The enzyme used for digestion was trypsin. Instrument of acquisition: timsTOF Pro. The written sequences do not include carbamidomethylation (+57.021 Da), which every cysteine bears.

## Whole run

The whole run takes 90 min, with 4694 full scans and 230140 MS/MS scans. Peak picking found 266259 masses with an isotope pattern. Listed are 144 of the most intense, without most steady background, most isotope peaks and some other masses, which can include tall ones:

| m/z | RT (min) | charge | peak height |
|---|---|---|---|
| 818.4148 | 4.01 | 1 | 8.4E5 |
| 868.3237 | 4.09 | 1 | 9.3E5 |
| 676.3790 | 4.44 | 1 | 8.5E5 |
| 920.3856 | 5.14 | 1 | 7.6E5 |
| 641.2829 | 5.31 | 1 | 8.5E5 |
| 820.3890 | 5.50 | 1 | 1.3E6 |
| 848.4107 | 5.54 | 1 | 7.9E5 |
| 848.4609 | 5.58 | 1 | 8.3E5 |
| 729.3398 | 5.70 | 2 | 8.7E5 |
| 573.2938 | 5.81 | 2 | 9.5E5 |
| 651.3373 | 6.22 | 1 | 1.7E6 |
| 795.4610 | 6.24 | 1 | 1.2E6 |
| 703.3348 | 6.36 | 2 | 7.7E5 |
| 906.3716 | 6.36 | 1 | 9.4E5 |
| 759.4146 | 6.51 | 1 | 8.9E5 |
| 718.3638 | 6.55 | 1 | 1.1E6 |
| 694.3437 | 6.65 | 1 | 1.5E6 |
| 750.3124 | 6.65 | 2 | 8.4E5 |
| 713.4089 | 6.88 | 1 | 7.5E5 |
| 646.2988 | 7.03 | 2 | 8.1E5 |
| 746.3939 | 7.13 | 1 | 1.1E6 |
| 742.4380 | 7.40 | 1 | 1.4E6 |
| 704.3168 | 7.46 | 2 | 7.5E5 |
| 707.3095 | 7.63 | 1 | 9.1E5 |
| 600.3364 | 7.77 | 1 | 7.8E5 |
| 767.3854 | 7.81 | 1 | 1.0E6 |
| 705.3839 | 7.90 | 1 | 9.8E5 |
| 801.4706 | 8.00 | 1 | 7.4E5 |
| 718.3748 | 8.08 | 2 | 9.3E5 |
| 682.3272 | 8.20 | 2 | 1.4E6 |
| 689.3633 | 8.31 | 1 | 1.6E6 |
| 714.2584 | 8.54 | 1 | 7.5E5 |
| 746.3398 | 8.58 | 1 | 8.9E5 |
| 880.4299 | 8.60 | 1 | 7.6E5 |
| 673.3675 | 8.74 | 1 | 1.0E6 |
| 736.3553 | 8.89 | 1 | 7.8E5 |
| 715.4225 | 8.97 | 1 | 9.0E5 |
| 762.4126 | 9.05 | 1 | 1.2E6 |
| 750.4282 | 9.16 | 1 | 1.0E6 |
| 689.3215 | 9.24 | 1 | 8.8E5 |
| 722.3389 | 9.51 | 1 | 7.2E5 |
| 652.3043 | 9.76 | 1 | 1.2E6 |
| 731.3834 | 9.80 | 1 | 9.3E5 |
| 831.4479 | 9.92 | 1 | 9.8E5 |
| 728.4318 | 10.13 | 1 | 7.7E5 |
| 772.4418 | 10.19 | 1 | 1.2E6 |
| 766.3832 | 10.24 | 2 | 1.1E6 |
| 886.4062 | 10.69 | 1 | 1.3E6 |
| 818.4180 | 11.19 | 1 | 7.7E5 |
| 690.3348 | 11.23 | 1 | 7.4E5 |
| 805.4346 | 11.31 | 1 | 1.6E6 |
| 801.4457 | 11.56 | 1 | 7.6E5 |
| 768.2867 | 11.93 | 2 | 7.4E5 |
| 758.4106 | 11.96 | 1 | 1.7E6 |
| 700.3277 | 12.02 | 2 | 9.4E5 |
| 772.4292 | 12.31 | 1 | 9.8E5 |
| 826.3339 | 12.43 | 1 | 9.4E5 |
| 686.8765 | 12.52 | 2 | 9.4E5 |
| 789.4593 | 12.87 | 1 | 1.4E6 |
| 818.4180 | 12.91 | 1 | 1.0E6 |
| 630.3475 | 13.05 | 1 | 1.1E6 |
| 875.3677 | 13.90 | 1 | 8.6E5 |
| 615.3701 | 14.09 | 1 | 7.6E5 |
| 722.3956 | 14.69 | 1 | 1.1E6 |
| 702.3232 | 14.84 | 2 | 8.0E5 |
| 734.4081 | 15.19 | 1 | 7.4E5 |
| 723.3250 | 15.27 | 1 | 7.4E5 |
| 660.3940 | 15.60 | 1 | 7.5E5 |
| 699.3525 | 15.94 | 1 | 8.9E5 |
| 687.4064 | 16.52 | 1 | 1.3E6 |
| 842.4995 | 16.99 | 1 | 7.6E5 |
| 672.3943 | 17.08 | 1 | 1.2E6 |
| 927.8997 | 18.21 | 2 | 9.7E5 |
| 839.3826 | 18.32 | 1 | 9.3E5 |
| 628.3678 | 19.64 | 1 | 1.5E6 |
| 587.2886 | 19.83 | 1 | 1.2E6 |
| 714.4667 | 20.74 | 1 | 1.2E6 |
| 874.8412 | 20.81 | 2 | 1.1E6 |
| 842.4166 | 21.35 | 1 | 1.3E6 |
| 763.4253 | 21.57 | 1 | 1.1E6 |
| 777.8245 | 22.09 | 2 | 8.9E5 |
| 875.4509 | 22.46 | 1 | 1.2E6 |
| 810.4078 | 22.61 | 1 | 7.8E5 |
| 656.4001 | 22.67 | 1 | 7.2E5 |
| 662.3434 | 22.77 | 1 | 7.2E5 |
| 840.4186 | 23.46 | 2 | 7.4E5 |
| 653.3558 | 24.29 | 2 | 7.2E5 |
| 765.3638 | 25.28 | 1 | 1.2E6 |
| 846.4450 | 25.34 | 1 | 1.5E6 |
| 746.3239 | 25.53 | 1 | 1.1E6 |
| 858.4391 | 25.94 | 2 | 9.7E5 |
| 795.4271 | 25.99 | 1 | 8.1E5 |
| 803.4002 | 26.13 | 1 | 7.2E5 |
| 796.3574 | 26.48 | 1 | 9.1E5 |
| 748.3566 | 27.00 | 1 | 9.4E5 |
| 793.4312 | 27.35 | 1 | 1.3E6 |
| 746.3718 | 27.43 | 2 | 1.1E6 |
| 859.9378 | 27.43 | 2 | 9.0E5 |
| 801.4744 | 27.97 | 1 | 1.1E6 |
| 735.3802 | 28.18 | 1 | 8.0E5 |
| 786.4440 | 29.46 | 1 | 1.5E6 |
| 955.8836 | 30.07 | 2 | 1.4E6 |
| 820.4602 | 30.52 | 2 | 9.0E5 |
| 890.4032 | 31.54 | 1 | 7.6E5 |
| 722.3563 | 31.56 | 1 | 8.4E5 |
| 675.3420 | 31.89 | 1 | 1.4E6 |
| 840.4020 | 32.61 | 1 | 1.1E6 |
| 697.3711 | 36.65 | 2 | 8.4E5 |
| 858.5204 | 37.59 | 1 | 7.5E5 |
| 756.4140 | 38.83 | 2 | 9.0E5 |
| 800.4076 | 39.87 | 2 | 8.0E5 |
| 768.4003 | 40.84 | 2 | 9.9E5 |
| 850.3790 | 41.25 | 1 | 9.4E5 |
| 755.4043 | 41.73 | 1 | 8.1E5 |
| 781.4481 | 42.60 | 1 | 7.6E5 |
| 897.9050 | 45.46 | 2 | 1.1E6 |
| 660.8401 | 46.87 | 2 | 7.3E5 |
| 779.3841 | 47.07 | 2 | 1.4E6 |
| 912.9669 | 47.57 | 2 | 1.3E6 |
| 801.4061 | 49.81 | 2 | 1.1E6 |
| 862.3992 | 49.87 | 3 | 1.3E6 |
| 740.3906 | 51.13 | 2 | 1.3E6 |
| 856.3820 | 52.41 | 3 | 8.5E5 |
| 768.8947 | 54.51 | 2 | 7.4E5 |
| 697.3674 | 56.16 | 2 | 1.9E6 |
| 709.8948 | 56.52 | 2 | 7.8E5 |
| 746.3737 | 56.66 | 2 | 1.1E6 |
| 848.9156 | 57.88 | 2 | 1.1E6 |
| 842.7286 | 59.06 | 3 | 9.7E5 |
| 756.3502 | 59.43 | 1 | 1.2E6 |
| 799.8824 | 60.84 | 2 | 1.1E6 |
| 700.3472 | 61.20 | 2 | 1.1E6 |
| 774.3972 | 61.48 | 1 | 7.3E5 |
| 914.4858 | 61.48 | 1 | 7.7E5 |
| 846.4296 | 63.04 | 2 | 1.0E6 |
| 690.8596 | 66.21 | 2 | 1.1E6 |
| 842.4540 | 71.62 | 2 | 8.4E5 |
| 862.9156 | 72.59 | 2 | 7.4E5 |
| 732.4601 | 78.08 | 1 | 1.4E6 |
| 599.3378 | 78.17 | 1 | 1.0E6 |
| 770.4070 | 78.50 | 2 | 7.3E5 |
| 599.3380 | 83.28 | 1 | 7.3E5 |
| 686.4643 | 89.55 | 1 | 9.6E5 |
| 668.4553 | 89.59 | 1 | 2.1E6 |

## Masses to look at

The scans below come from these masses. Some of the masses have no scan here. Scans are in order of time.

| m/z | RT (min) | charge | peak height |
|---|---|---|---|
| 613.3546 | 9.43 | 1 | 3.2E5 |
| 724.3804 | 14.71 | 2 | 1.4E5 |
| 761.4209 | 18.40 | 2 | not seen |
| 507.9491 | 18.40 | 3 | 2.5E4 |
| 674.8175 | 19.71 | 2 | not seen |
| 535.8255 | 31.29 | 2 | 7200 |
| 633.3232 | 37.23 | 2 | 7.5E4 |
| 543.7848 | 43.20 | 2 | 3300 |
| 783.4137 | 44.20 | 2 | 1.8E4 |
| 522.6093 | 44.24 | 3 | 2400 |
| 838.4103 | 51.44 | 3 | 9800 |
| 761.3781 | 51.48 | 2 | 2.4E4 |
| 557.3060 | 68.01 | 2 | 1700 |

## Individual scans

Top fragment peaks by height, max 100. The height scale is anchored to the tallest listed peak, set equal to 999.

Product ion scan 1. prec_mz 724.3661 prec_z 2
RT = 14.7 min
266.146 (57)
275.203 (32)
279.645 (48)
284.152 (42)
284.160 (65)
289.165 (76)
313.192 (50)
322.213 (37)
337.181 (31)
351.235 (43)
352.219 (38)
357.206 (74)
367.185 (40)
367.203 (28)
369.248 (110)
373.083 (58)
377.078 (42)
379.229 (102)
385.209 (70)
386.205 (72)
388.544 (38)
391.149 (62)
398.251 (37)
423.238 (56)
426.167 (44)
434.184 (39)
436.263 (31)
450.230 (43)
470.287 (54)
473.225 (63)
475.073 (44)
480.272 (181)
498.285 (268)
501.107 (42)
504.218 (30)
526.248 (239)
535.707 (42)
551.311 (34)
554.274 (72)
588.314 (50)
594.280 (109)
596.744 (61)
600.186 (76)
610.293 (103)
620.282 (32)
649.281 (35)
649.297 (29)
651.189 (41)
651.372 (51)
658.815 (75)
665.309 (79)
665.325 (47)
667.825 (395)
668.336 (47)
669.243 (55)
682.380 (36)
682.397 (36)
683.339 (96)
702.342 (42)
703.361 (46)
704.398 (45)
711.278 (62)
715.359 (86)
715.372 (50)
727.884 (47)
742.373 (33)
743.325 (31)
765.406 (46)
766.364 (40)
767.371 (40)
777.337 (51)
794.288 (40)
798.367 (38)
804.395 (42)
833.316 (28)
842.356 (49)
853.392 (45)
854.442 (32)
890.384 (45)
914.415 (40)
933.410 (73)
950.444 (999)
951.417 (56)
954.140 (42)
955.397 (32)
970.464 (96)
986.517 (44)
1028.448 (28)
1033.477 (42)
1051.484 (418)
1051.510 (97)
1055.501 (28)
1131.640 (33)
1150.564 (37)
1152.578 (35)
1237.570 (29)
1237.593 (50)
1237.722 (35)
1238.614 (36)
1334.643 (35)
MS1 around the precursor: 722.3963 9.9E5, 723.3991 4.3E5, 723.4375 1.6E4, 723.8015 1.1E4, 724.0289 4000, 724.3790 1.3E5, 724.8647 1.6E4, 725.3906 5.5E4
Peptide candidates:
1) LPSVTPSTAGSSSTR [secure, 99%]
Ion assignments:
266.146,internal PSV-H2O
284.160,internal PSV
379.229,b4-H2O
450.230,y4
480.272,b5-H2O
498.285,b5
526.248,y11++
594.280,y6
610.293,y13-H2O++
658.815,y14-H2O++
665.325,y7
667.825,y14++
682.380,b7
715.372,p-H2O++
765.406,b8-H2O
766.364,y8
767.371,y8 13C
853.392,y9
854.442,b9
933.410,y10-NH3
950.444,y10
1033.477,y11-H2O
1051.510,y11
1150.564,y12
1237.593,y13
1334.643,y14

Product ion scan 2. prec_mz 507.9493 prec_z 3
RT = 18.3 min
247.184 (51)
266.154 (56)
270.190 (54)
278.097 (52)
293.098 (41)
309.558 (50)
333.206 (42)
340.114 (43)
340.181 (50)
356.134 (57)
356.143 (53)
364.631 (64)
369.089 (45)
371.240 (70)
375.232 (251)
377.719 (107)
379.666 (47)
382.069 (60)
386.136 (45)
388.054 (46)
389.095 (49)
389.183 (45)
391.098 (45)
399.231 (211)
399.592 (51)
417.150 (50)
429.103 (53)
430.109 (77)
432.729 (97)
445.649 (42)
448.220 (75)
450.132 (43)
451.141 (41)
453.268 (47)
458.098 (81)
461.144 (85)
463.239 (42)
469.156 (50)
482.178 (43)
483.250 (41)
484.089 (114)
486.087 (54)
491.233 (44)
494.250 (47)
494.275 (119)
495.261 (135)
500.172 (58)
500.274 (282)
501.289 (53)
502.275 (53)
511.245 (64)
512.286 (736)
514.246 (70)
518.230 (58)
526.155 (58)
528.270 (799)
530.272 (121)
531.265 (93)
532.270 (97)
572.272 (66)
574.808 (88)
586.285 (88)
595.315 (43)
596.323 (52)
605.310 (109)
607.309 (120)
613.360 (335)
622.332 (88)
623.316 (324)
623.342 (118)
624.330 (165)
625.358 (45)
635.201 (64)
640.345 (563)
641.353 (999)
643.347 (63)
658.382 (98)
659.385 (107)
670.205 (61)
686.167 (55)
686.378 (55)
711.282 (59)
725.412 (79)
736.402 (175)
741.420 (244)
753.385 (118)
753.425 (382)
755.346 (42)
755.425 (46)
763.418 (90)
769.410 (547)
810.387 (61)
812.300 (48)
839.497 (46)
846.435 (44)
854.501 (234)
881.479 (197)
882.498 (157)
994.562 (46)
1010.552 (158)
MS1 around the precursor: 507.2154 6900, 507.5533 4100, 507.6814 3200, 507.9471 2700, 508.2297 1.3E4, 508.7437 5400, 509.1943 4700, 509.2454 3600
Peptide candidates:
1) RLEELQLQHSLR [secure, 99%]
Ion assignments:
270.190,b2
371.240,a3
375.232,y3
399.231,b3
432.729,y7-NH3++
494.275,y4-H2O
495.261,y4-NH3
500.274,a4
502.275,p-NH3+++
511.245,b4-NH3
512.286,y4
528.270,b4
613.360,a5
622.332,y5-H2O
623.316,y5-NH3
623.342,b5-H2O
624.330,b5-NH3
640.345,y5
641.353,b5
736.402,y6-NH3
741.420,a6
753.425,y6
769.410,b6
854.501,a7
881.479,y7
882.498,b7
994.562,y8
1010.552,b8

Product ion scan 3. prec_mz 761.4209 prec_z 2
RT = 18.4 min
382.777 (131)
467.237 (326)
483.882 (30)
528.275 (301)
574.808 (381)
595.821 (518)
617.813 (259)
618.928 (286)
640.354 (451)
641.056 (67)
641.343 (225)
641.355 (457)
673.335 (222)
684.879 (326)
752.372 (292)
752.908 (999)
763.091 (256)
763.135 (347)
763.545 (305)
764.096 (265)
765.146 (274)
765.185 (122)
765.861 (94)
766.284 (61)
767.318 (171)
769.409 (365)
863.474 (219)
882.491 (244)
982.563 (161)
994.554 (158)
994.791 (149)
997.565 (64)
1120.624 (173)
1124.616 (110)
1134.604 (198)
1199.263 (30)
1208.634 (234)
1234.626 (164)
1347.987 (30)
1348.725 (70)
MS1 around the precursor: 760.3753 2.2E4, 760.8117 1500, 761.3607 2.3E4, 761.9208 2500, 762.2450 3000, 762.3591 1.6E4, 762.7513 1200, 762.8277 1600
Same neutral mass as scan 2, at another charge and at about the same time. Shared peaks include scan 2's b4, b5, b6, b7, y5 and y8.
Peptide candidates:
1) RLEELQLQHSLR [probable, 90%]
Ion assignments:
528.275,b4
617.813,b10++
640.354,y5
641.355,b5
752.372,b6-NH3
752.908,p-NH3++
769.409,b6
863.474,y7-H2O
882.491,b7
994.554,y8
1234.626,b10
1348.725,y11-NH3

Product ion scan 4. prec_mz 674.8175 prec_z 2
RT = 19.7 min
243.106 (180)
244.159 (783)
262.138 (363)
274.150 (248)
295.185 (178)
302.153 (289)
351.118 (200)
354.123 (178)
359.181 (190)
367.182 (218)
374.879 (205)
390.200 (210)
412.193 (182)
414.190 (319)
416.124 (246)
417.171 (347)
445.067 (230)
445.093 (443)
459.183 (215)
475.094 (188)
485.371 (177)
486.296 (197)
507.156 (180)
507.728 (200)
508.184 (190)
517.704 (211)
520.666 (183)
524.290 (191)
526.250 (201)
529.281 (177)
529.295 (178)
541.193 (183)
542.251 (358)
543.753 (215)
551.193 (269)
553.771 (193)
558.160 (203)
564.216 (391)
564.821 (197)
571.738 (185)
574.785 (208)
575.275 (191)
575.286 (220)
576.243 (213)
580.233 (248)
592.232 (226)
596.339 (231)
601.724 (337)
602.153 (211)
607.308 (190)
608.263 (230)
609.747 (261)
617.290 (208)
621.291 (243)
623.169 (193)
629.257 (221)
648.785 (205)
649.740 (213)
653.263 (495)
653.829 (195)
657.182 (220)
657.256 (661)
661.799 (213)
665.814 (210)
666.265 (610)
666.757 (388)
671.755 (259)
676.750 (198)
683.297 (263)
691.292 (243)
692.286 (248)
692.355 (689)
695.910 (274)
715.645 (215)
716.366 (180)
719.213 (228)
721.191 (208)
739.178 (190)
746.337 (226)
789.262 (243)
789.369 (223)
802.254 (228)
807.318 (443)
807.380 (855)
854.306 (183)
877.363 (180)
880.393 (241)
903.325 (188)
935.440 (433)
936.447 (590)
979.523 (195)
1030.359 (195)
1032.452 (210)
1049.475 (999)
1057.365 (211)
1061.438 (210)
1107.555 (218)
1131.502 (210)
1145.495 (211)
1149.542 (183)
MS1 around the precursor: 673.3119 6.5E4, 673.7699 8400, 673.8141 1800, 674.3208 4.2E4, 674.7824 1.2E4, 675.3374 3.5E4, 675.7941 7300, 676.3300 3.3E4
Peptide candidates:
1) AEVNQDYGLDPK [secure, 99%]
Ion assignments:
244.159,y2
414.190,b4
529.295,y5
542.251,b5
574.785,y10++
575.286,y10++ 13C
665.814,p-H2O++
692.355,y6
789.369,y7-H2O
807.380,y7
877.363,b8
935.440,y8
1032.452,y9-NH3
1049.475,y9

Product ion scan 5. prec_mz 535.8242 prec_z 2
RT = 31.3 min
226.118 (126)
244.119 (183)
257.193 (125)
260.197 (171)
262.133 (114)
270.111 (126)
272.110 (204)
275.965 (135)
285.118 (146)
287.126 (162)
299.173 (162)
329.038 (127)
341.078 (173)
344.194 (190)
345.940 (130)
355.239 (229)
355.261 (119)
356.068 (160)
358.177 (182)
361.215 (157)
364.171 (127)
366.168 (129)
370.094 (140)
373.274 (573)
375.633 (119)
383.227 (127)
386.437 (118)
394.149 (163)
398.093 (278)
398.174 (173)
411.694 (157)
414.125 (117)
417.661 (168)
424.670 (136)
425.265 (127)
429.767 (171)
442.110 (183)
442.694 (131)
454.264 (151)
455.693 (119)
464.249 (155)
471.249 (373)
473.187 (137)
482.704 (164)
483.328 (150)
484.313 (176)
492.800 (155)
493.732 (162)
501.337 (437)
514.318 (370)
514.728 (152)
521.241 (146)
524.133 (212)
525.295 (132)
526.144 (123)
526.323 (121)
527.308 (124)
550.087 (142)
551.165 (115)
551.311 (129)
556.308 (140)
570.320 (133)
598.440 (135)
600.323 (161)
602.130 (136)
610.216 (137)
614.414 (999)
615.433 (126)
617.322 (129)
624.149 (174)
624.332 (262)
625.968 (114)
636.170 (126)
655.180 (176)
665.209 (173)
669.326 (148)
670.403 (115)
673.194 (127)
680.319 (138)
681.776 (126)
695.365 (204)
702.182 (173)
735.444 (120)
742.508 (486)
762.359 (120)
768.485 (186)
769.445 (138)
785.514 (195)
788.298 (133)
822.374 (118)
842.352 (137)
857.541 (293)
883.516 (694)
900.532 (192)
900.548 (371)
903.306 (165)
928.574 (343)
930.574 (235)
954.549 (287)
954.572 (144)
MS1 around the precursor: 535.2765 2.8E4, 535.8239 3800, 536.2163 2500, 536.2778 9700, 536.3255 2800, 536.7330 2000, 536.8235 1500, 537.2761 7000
Peptide candidates:
1) VADK(carb)IQLIK [probable, 90%]
Ion assignments:
260.197,y2
373.274,y3
454.264,b8-NH3++
471.249,internal ADK(carb)I
483.328,y4-H2O
484.313,y4-NH3
501.337,y4
527.308,p-NH3++
570.320,b5
614.414,y5
768.485,y6-NH3
785.514,y6
883.516,y7-NH3
900.548,y7
954.572,y8-NH3

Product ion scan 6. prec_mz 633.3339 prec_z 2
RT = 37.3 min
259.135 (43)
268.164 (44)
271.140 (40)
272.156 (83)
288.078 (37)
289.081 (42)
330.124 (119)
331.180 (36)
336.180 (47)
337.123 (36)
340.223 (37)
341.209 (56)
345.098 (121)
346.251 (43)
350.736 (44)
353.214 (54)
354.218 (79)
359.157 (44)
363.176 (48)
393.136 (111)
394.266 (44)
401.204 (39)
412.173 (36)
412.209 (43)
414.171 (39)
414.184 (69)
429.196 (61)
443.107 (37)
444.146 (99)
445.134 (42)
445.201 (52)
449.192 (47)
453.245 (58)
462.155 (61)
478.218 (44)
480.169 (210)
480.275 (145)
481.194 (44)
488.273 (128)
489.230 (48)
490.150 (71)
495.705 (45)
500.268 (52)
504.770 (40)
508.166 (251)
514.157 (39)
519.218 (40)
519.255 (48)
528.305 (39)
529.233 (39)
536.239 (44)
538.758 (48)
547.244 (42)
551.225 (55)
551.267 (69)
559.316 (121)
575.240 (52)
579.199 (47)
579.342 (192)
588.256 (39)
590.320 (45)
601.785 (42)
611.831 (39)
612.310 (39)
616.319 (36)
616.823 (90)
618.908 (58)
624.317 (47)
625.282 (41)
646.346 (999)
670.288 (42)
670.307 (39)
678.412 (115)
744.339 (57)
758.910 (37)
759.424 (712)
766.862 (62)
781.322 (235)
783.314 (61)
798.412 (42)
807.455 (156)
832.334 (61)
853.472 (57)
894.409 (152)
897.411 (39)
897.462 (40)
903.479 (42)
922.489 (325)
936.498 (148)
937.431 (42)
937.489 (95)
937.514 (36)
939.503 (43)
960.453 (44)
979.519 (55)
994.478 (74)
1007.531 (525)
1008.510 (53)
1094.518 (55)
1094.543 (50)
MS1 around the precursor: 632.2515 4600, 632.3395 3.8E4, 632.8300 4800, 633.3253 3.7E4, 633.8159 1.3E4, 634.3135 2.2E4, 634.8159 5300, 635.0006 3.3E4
Peptide candidates:
1) SK(carb)AEEVVSFVK [probable, 90%]
Ion assignments:
259.135,b2
480.275,y4
551.267,b10-H2O++
579.342,y5
588.256,b5
624.317,p-H2O++
670.307,b6-NH3
678.412,y6
807.455,y7
936.498,y8
1007.531,y9

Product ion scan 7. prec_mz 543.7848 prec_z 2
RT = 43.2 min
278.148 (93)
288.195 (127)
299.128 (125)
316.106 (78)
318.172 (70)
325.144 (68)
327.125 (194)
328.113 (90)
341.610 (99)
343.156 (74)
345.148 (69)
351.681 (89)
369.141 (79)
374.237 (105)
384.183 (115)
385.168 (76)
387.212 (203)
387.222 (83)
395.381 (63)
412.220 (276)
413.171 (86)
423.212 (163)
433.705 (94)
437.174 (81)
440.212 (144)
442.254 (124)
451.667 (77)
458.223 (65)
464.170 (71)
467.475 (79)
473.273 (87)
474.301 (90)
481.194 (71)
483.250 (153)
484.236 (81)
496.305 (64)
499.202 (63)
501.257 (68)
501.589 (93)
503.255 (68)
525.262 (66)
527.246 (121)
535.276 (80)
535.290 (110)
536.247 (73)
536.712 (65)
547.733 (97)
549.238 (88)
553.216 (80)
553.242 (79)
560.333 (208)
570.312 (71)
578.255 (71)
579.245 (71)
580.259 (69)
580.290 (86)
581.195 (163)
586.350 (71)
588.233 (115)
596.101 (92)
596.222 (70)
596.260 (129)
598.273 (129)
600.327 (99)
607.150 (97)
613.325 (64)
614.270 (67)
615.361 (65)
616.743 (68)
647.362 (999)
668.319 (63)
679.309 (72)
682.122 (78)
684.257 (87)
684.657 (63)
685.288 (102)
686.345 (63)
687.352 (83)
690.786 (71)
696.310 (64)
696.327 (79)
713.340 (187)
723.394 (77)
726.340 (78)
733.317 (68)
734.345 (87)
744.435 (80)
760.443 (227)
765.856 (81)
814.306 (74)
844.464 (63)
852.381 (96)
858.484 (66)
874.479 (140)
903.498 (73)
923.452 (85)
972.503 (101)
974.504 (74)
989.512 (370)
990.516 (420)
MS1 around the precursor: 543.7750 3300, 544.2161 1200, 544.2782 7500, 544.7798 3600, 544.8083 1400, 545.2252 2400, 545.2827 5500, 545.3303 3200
Peptide candidates:
1) PDNISSVLNK [secure, 99%]
Ion assignments:
299.128,a3
327.125,b3
343.156,internal DNI
374.237,y3
387.222,internal ISSV
440.212,b4
527.246,b5
535.276,p-NH3++
560.333,y5
596.260,b6-H2O
614.270,b6
647.362,y6
696.310,b7-NH3
713.340,b7
760.443,y7
874.479,y8
923.452,b9-NH3
972.503,y9-NH3
989.512,y9
990.516,y9 13C

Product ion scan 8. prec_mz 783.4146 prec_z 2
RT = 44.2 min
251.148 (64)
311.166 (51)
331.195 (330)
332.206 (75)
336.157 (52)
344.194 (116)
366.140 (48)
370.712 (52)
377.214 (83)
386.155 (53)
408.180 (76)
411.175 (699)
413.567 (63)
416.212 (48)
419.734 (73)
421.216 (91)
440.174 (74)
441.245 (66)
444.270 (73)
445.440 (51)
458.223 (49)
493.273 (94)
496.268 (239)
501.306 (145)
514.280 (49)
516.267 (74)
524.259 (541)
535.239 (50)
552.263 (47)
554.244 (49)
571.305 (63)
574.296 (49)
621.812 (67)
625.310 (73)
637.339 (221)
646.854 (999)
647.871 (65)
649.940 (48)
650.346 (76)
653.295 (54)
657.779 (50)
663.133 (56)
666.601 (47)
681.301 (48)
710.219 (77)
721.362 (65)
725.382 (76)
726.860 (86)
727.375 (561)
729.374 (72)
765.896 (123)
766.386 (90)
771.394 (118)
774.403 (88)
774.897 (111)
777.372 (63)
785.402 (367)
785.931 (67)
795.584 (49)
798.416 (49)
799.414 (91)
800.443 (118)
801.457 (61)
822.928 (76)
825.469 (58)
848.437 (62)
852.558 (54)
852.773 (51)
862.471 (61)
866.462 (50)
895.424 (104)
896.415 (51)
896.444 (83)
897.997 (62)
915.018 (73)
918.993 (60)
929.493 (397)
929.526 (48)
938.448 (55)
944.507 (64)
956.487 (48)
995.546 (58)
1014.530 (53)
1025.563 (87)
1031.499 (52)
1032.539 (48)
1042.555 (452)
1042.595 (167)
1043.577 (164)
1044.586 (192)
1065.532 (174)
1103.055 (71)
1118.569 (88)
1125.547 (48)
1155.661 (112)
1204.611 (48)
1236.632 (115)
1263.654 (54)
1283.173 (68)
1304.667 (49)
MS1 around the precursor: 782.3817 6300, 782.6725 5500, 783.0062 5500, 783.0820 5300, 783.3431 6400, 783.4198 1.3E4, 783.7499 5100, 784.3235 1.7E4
Peptide candidates:
1) LCHILEEVAGISPK [secure, 99%]
Ion assignments:
331.195,y3
411.175,b3
444.270,y4
493.273,internal HILE
496.268,a4
501.306,y5
524.259,b4
637.339,b5
646.854,y12++
726.860,y13++
766.386,b6
774.403,p-H2O++
774.897,p-NH3++
800.443,y8
895.424,b7
929.493,y9
1025.563,y10-NH3
1042.595,y10
1065.532,b9
1155.661,y11
1304.667,b12-H2O

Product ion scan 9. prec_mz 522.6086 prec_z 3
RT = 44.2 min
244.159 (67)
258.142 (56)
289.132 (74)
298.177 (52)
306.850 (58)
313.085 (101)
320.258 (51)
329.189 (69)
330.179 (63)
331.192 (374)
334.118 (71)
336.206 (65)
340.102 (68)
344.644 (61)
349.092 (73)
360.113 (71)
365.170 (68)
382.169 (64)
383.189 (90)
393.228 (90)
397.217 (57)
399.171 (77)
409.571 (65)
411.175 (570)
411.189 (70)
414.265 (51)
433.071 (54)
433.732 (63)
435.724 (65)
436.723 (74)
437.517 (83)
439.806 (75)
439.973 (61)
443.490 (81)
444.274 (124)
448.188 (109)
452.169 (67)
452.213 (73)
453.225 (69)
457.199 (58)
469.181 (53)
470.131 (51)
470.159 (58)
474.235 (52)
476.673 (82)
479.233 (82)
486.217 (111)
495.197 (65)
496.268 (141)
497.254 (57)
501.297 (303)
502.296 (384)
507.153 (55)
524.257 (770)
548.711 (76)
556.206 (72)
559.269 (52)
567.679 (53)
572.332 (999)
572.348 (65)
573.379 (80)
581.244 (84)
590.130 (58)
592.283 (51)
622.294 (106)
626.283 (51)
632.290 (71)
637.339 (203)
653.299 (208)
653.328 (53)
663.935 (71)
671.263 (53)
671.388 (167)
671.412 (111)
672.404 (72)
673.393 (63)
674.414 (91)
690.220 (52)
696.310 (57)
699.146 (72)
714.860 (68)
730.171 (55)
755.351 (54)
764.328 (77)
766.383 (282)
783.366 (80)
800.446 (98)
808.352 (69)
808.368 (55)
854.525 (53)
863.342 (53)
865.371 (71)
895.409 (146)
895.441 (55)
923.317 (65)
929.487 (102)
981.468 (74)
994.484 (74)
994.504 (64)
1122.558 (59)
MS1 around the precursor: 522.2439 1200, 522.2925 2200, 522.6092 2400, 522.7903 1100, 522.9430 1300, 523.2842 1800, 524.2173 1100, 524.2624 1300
The same neutral mass as scan 8, in a different charge state and at about the same time. Recurring here: that scan's b5, b6, b7, y3, y4, y5, y8 and y9.
Peptide candidates:
1) LCHILEEVAGISPK [secure, 99%]
Ion assignments:
244.159,y2
258.142,internal GIS
331.192,y3
336.206,y7++
383.189,a3
411.175,b3
444.274,y4
496.268,a4
501.297,y5
524.257,b4
572.348,y6
637.339,b5
671.412,y7
766.383,b6
800.446,y8
895.441,b7
929.487,y9
994.504,b8
1122.558,b10

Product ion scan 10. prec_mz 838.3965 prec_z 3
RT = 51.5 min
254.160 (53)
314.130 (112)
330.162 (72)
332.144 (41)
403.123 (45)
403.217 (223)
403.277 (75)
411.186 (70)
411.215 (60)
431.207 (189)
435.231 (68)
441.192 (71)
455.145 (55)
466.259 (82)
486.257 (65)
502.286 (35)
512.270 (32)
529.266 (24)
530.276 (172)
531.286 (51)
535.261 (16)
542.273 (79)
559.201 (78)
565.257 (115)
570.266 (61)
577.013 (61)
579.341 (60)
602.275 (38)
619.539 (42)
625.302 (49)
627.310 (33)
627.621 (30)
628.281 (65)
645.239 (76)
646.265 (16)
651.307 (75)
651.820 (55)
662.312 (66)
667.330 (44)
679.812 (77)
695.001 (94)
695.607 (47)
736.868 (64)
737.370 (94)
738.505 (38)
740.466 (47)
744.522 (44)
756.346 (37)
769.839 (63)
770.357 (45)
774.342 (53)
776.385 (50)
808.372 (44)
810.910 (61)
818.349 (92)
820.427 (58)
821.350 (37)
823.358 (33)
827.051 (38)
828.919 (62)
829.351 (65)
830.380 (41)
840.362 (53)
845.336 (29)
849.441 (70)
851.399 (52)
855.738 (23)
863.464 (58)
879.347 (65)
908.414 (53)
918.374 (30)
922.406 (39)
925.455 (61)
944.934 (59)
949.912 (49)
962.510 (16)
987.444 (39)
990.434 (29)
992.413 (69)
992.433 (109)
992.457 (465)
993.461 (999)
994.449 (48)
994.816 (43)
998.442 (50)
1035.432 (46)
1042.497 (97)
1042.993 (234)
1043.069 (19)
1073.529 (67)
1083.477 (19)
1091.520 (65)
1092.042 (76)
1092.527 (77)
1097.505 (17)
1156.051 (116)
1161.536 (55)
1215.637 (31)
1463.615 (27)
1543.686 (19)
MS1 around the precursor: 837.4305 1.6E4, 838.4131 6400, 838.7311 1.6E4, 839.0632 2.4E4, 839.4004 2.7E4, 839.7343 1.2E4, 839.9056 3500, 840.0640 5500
Peptide candidates:
1) TTEVVPALDDLNSHVTCSVYHR [probable, 90%]
Ion assignments:
314.130,b3-H2O
330.162,internal TEV
332.144,b3
403.217,a4
411.186,y6++
431.207,b4
512.270,b5-H2O
530.276,b5
821.350,y6
908.414,y15++
922.406,y7
992.457,y17++
1091.520,y19++
1092.527,b20-H2O++
1156.051,y20++
1161.536,b21-NH3++

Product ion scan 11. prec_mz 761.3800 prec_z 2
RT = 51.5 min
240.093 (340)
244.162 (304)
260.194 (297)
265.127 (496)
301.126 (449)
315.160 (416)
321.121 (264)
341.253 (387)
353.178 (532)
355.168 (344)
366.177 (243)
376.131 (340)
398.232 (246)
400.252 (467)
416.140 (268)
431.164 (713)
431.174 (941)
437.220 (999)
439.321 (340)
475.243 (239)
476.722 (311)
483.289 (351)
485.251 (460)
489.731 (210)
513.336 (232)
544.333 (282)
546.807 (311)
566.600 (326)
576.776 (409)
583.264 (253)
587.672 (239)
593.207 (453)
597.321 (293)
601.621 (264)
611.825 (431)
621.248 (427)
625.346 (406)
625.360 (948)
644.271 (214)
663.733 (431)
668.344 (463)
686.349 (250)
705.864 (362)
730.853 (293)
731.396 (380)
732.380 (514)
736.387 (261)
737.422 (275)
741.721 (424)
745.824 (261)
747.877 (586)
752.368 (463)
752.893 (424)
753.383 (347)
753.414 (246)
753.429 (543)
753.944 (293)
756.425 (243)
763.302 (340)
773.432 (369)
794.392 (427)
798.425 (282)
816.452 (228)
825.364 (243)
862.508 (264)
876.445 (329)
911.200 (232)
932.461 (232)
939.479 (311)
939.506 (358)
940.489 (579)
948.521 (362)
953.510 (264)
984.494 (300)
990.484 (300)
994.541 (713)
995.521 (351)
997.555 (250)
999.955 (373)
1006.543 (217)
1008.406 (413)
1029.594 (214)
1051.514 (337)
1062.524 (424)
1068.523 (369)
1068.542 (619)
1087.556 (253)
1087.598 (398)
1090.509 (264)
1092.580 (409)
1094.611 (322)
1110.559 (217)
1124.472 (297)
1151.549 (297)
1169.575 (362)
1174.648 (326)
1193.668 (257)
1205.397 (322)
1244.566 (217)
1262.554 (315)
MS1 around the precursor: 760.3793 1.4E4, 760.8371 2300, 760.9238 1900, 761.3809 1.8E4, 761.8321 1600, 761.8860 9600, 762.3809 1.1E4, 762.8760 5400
Peptide candidates:
1) (pyro)-QQLTEWQDLHLK [probable, 90%]
Ion assignments:
240.093,b2
260.194,y2
353.178,b3
576.776,y9-NH3++
583.264,b5
625.360,y5
705.864,y11++
736.387,y6-NH3
752.368,p-H2O++
753.429,y6
939.506,y7
1051.514,y8-NH3
1068.542,y8
1151.549,y9-H2O
1169.575,y9
1244.566,b10-H2O
1262.554,b10

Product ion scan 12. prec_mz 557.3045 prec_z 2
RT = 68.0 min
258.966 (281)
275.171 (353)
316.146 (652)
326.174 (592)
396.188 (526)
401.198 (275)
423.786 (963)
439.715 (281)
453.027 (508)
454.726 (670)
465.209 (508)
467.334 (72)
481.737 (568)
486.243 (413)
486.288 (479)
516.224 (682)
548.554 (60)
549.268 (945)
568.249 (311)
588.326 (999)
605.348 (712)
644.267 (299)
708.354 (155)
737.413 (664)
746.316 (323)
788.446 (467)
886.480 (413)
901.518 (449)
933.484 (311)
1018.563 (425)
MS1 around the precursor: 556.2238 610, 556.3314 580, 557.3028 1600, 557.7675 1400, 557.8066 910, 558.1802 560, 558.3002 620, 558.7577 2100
Peptide candidates:
1) PDISLEALQK [favoured, 65%]
2) another sequence or form [outside chance, 35%]
Ion assignments:
275.171,y2
316.146,internal DIS
326.174,b3
401.198,internal SLEA
588.326,y5
708.354,b7-H2O
788.446,y7
901.518,y8

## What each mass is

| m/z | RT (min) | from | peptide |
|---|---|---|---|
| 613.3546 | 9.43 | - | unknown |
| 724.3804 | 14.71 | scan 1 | LPSVTPSTAGSSSTR |
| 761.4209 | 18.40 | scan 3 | RLEELQLQHSLR |
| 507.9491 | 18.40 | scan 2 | RLEELQLQHSLR |
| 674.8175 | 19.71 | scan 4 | AEVNQDYGLDPK |
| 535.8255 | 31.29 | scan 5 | VADK(carb)IQLIK |
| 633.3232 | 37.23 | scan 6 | SK(carb)AEEVVSFVK |
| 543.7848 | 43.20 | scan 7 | PDNISSVLNK |
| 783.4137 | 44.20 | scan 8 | LCHILEEVAGISPK |
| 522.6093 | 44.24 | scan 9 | LCHILEEVAGISPK |
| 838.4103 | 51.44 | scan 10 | TTEVVPALDDLNSHVTCSVYHR |
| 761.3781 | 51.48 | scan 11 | (pyro)-QQLTEWQDLHLK |
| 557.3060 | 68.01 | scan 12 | PDISLEALQK (uncertain) |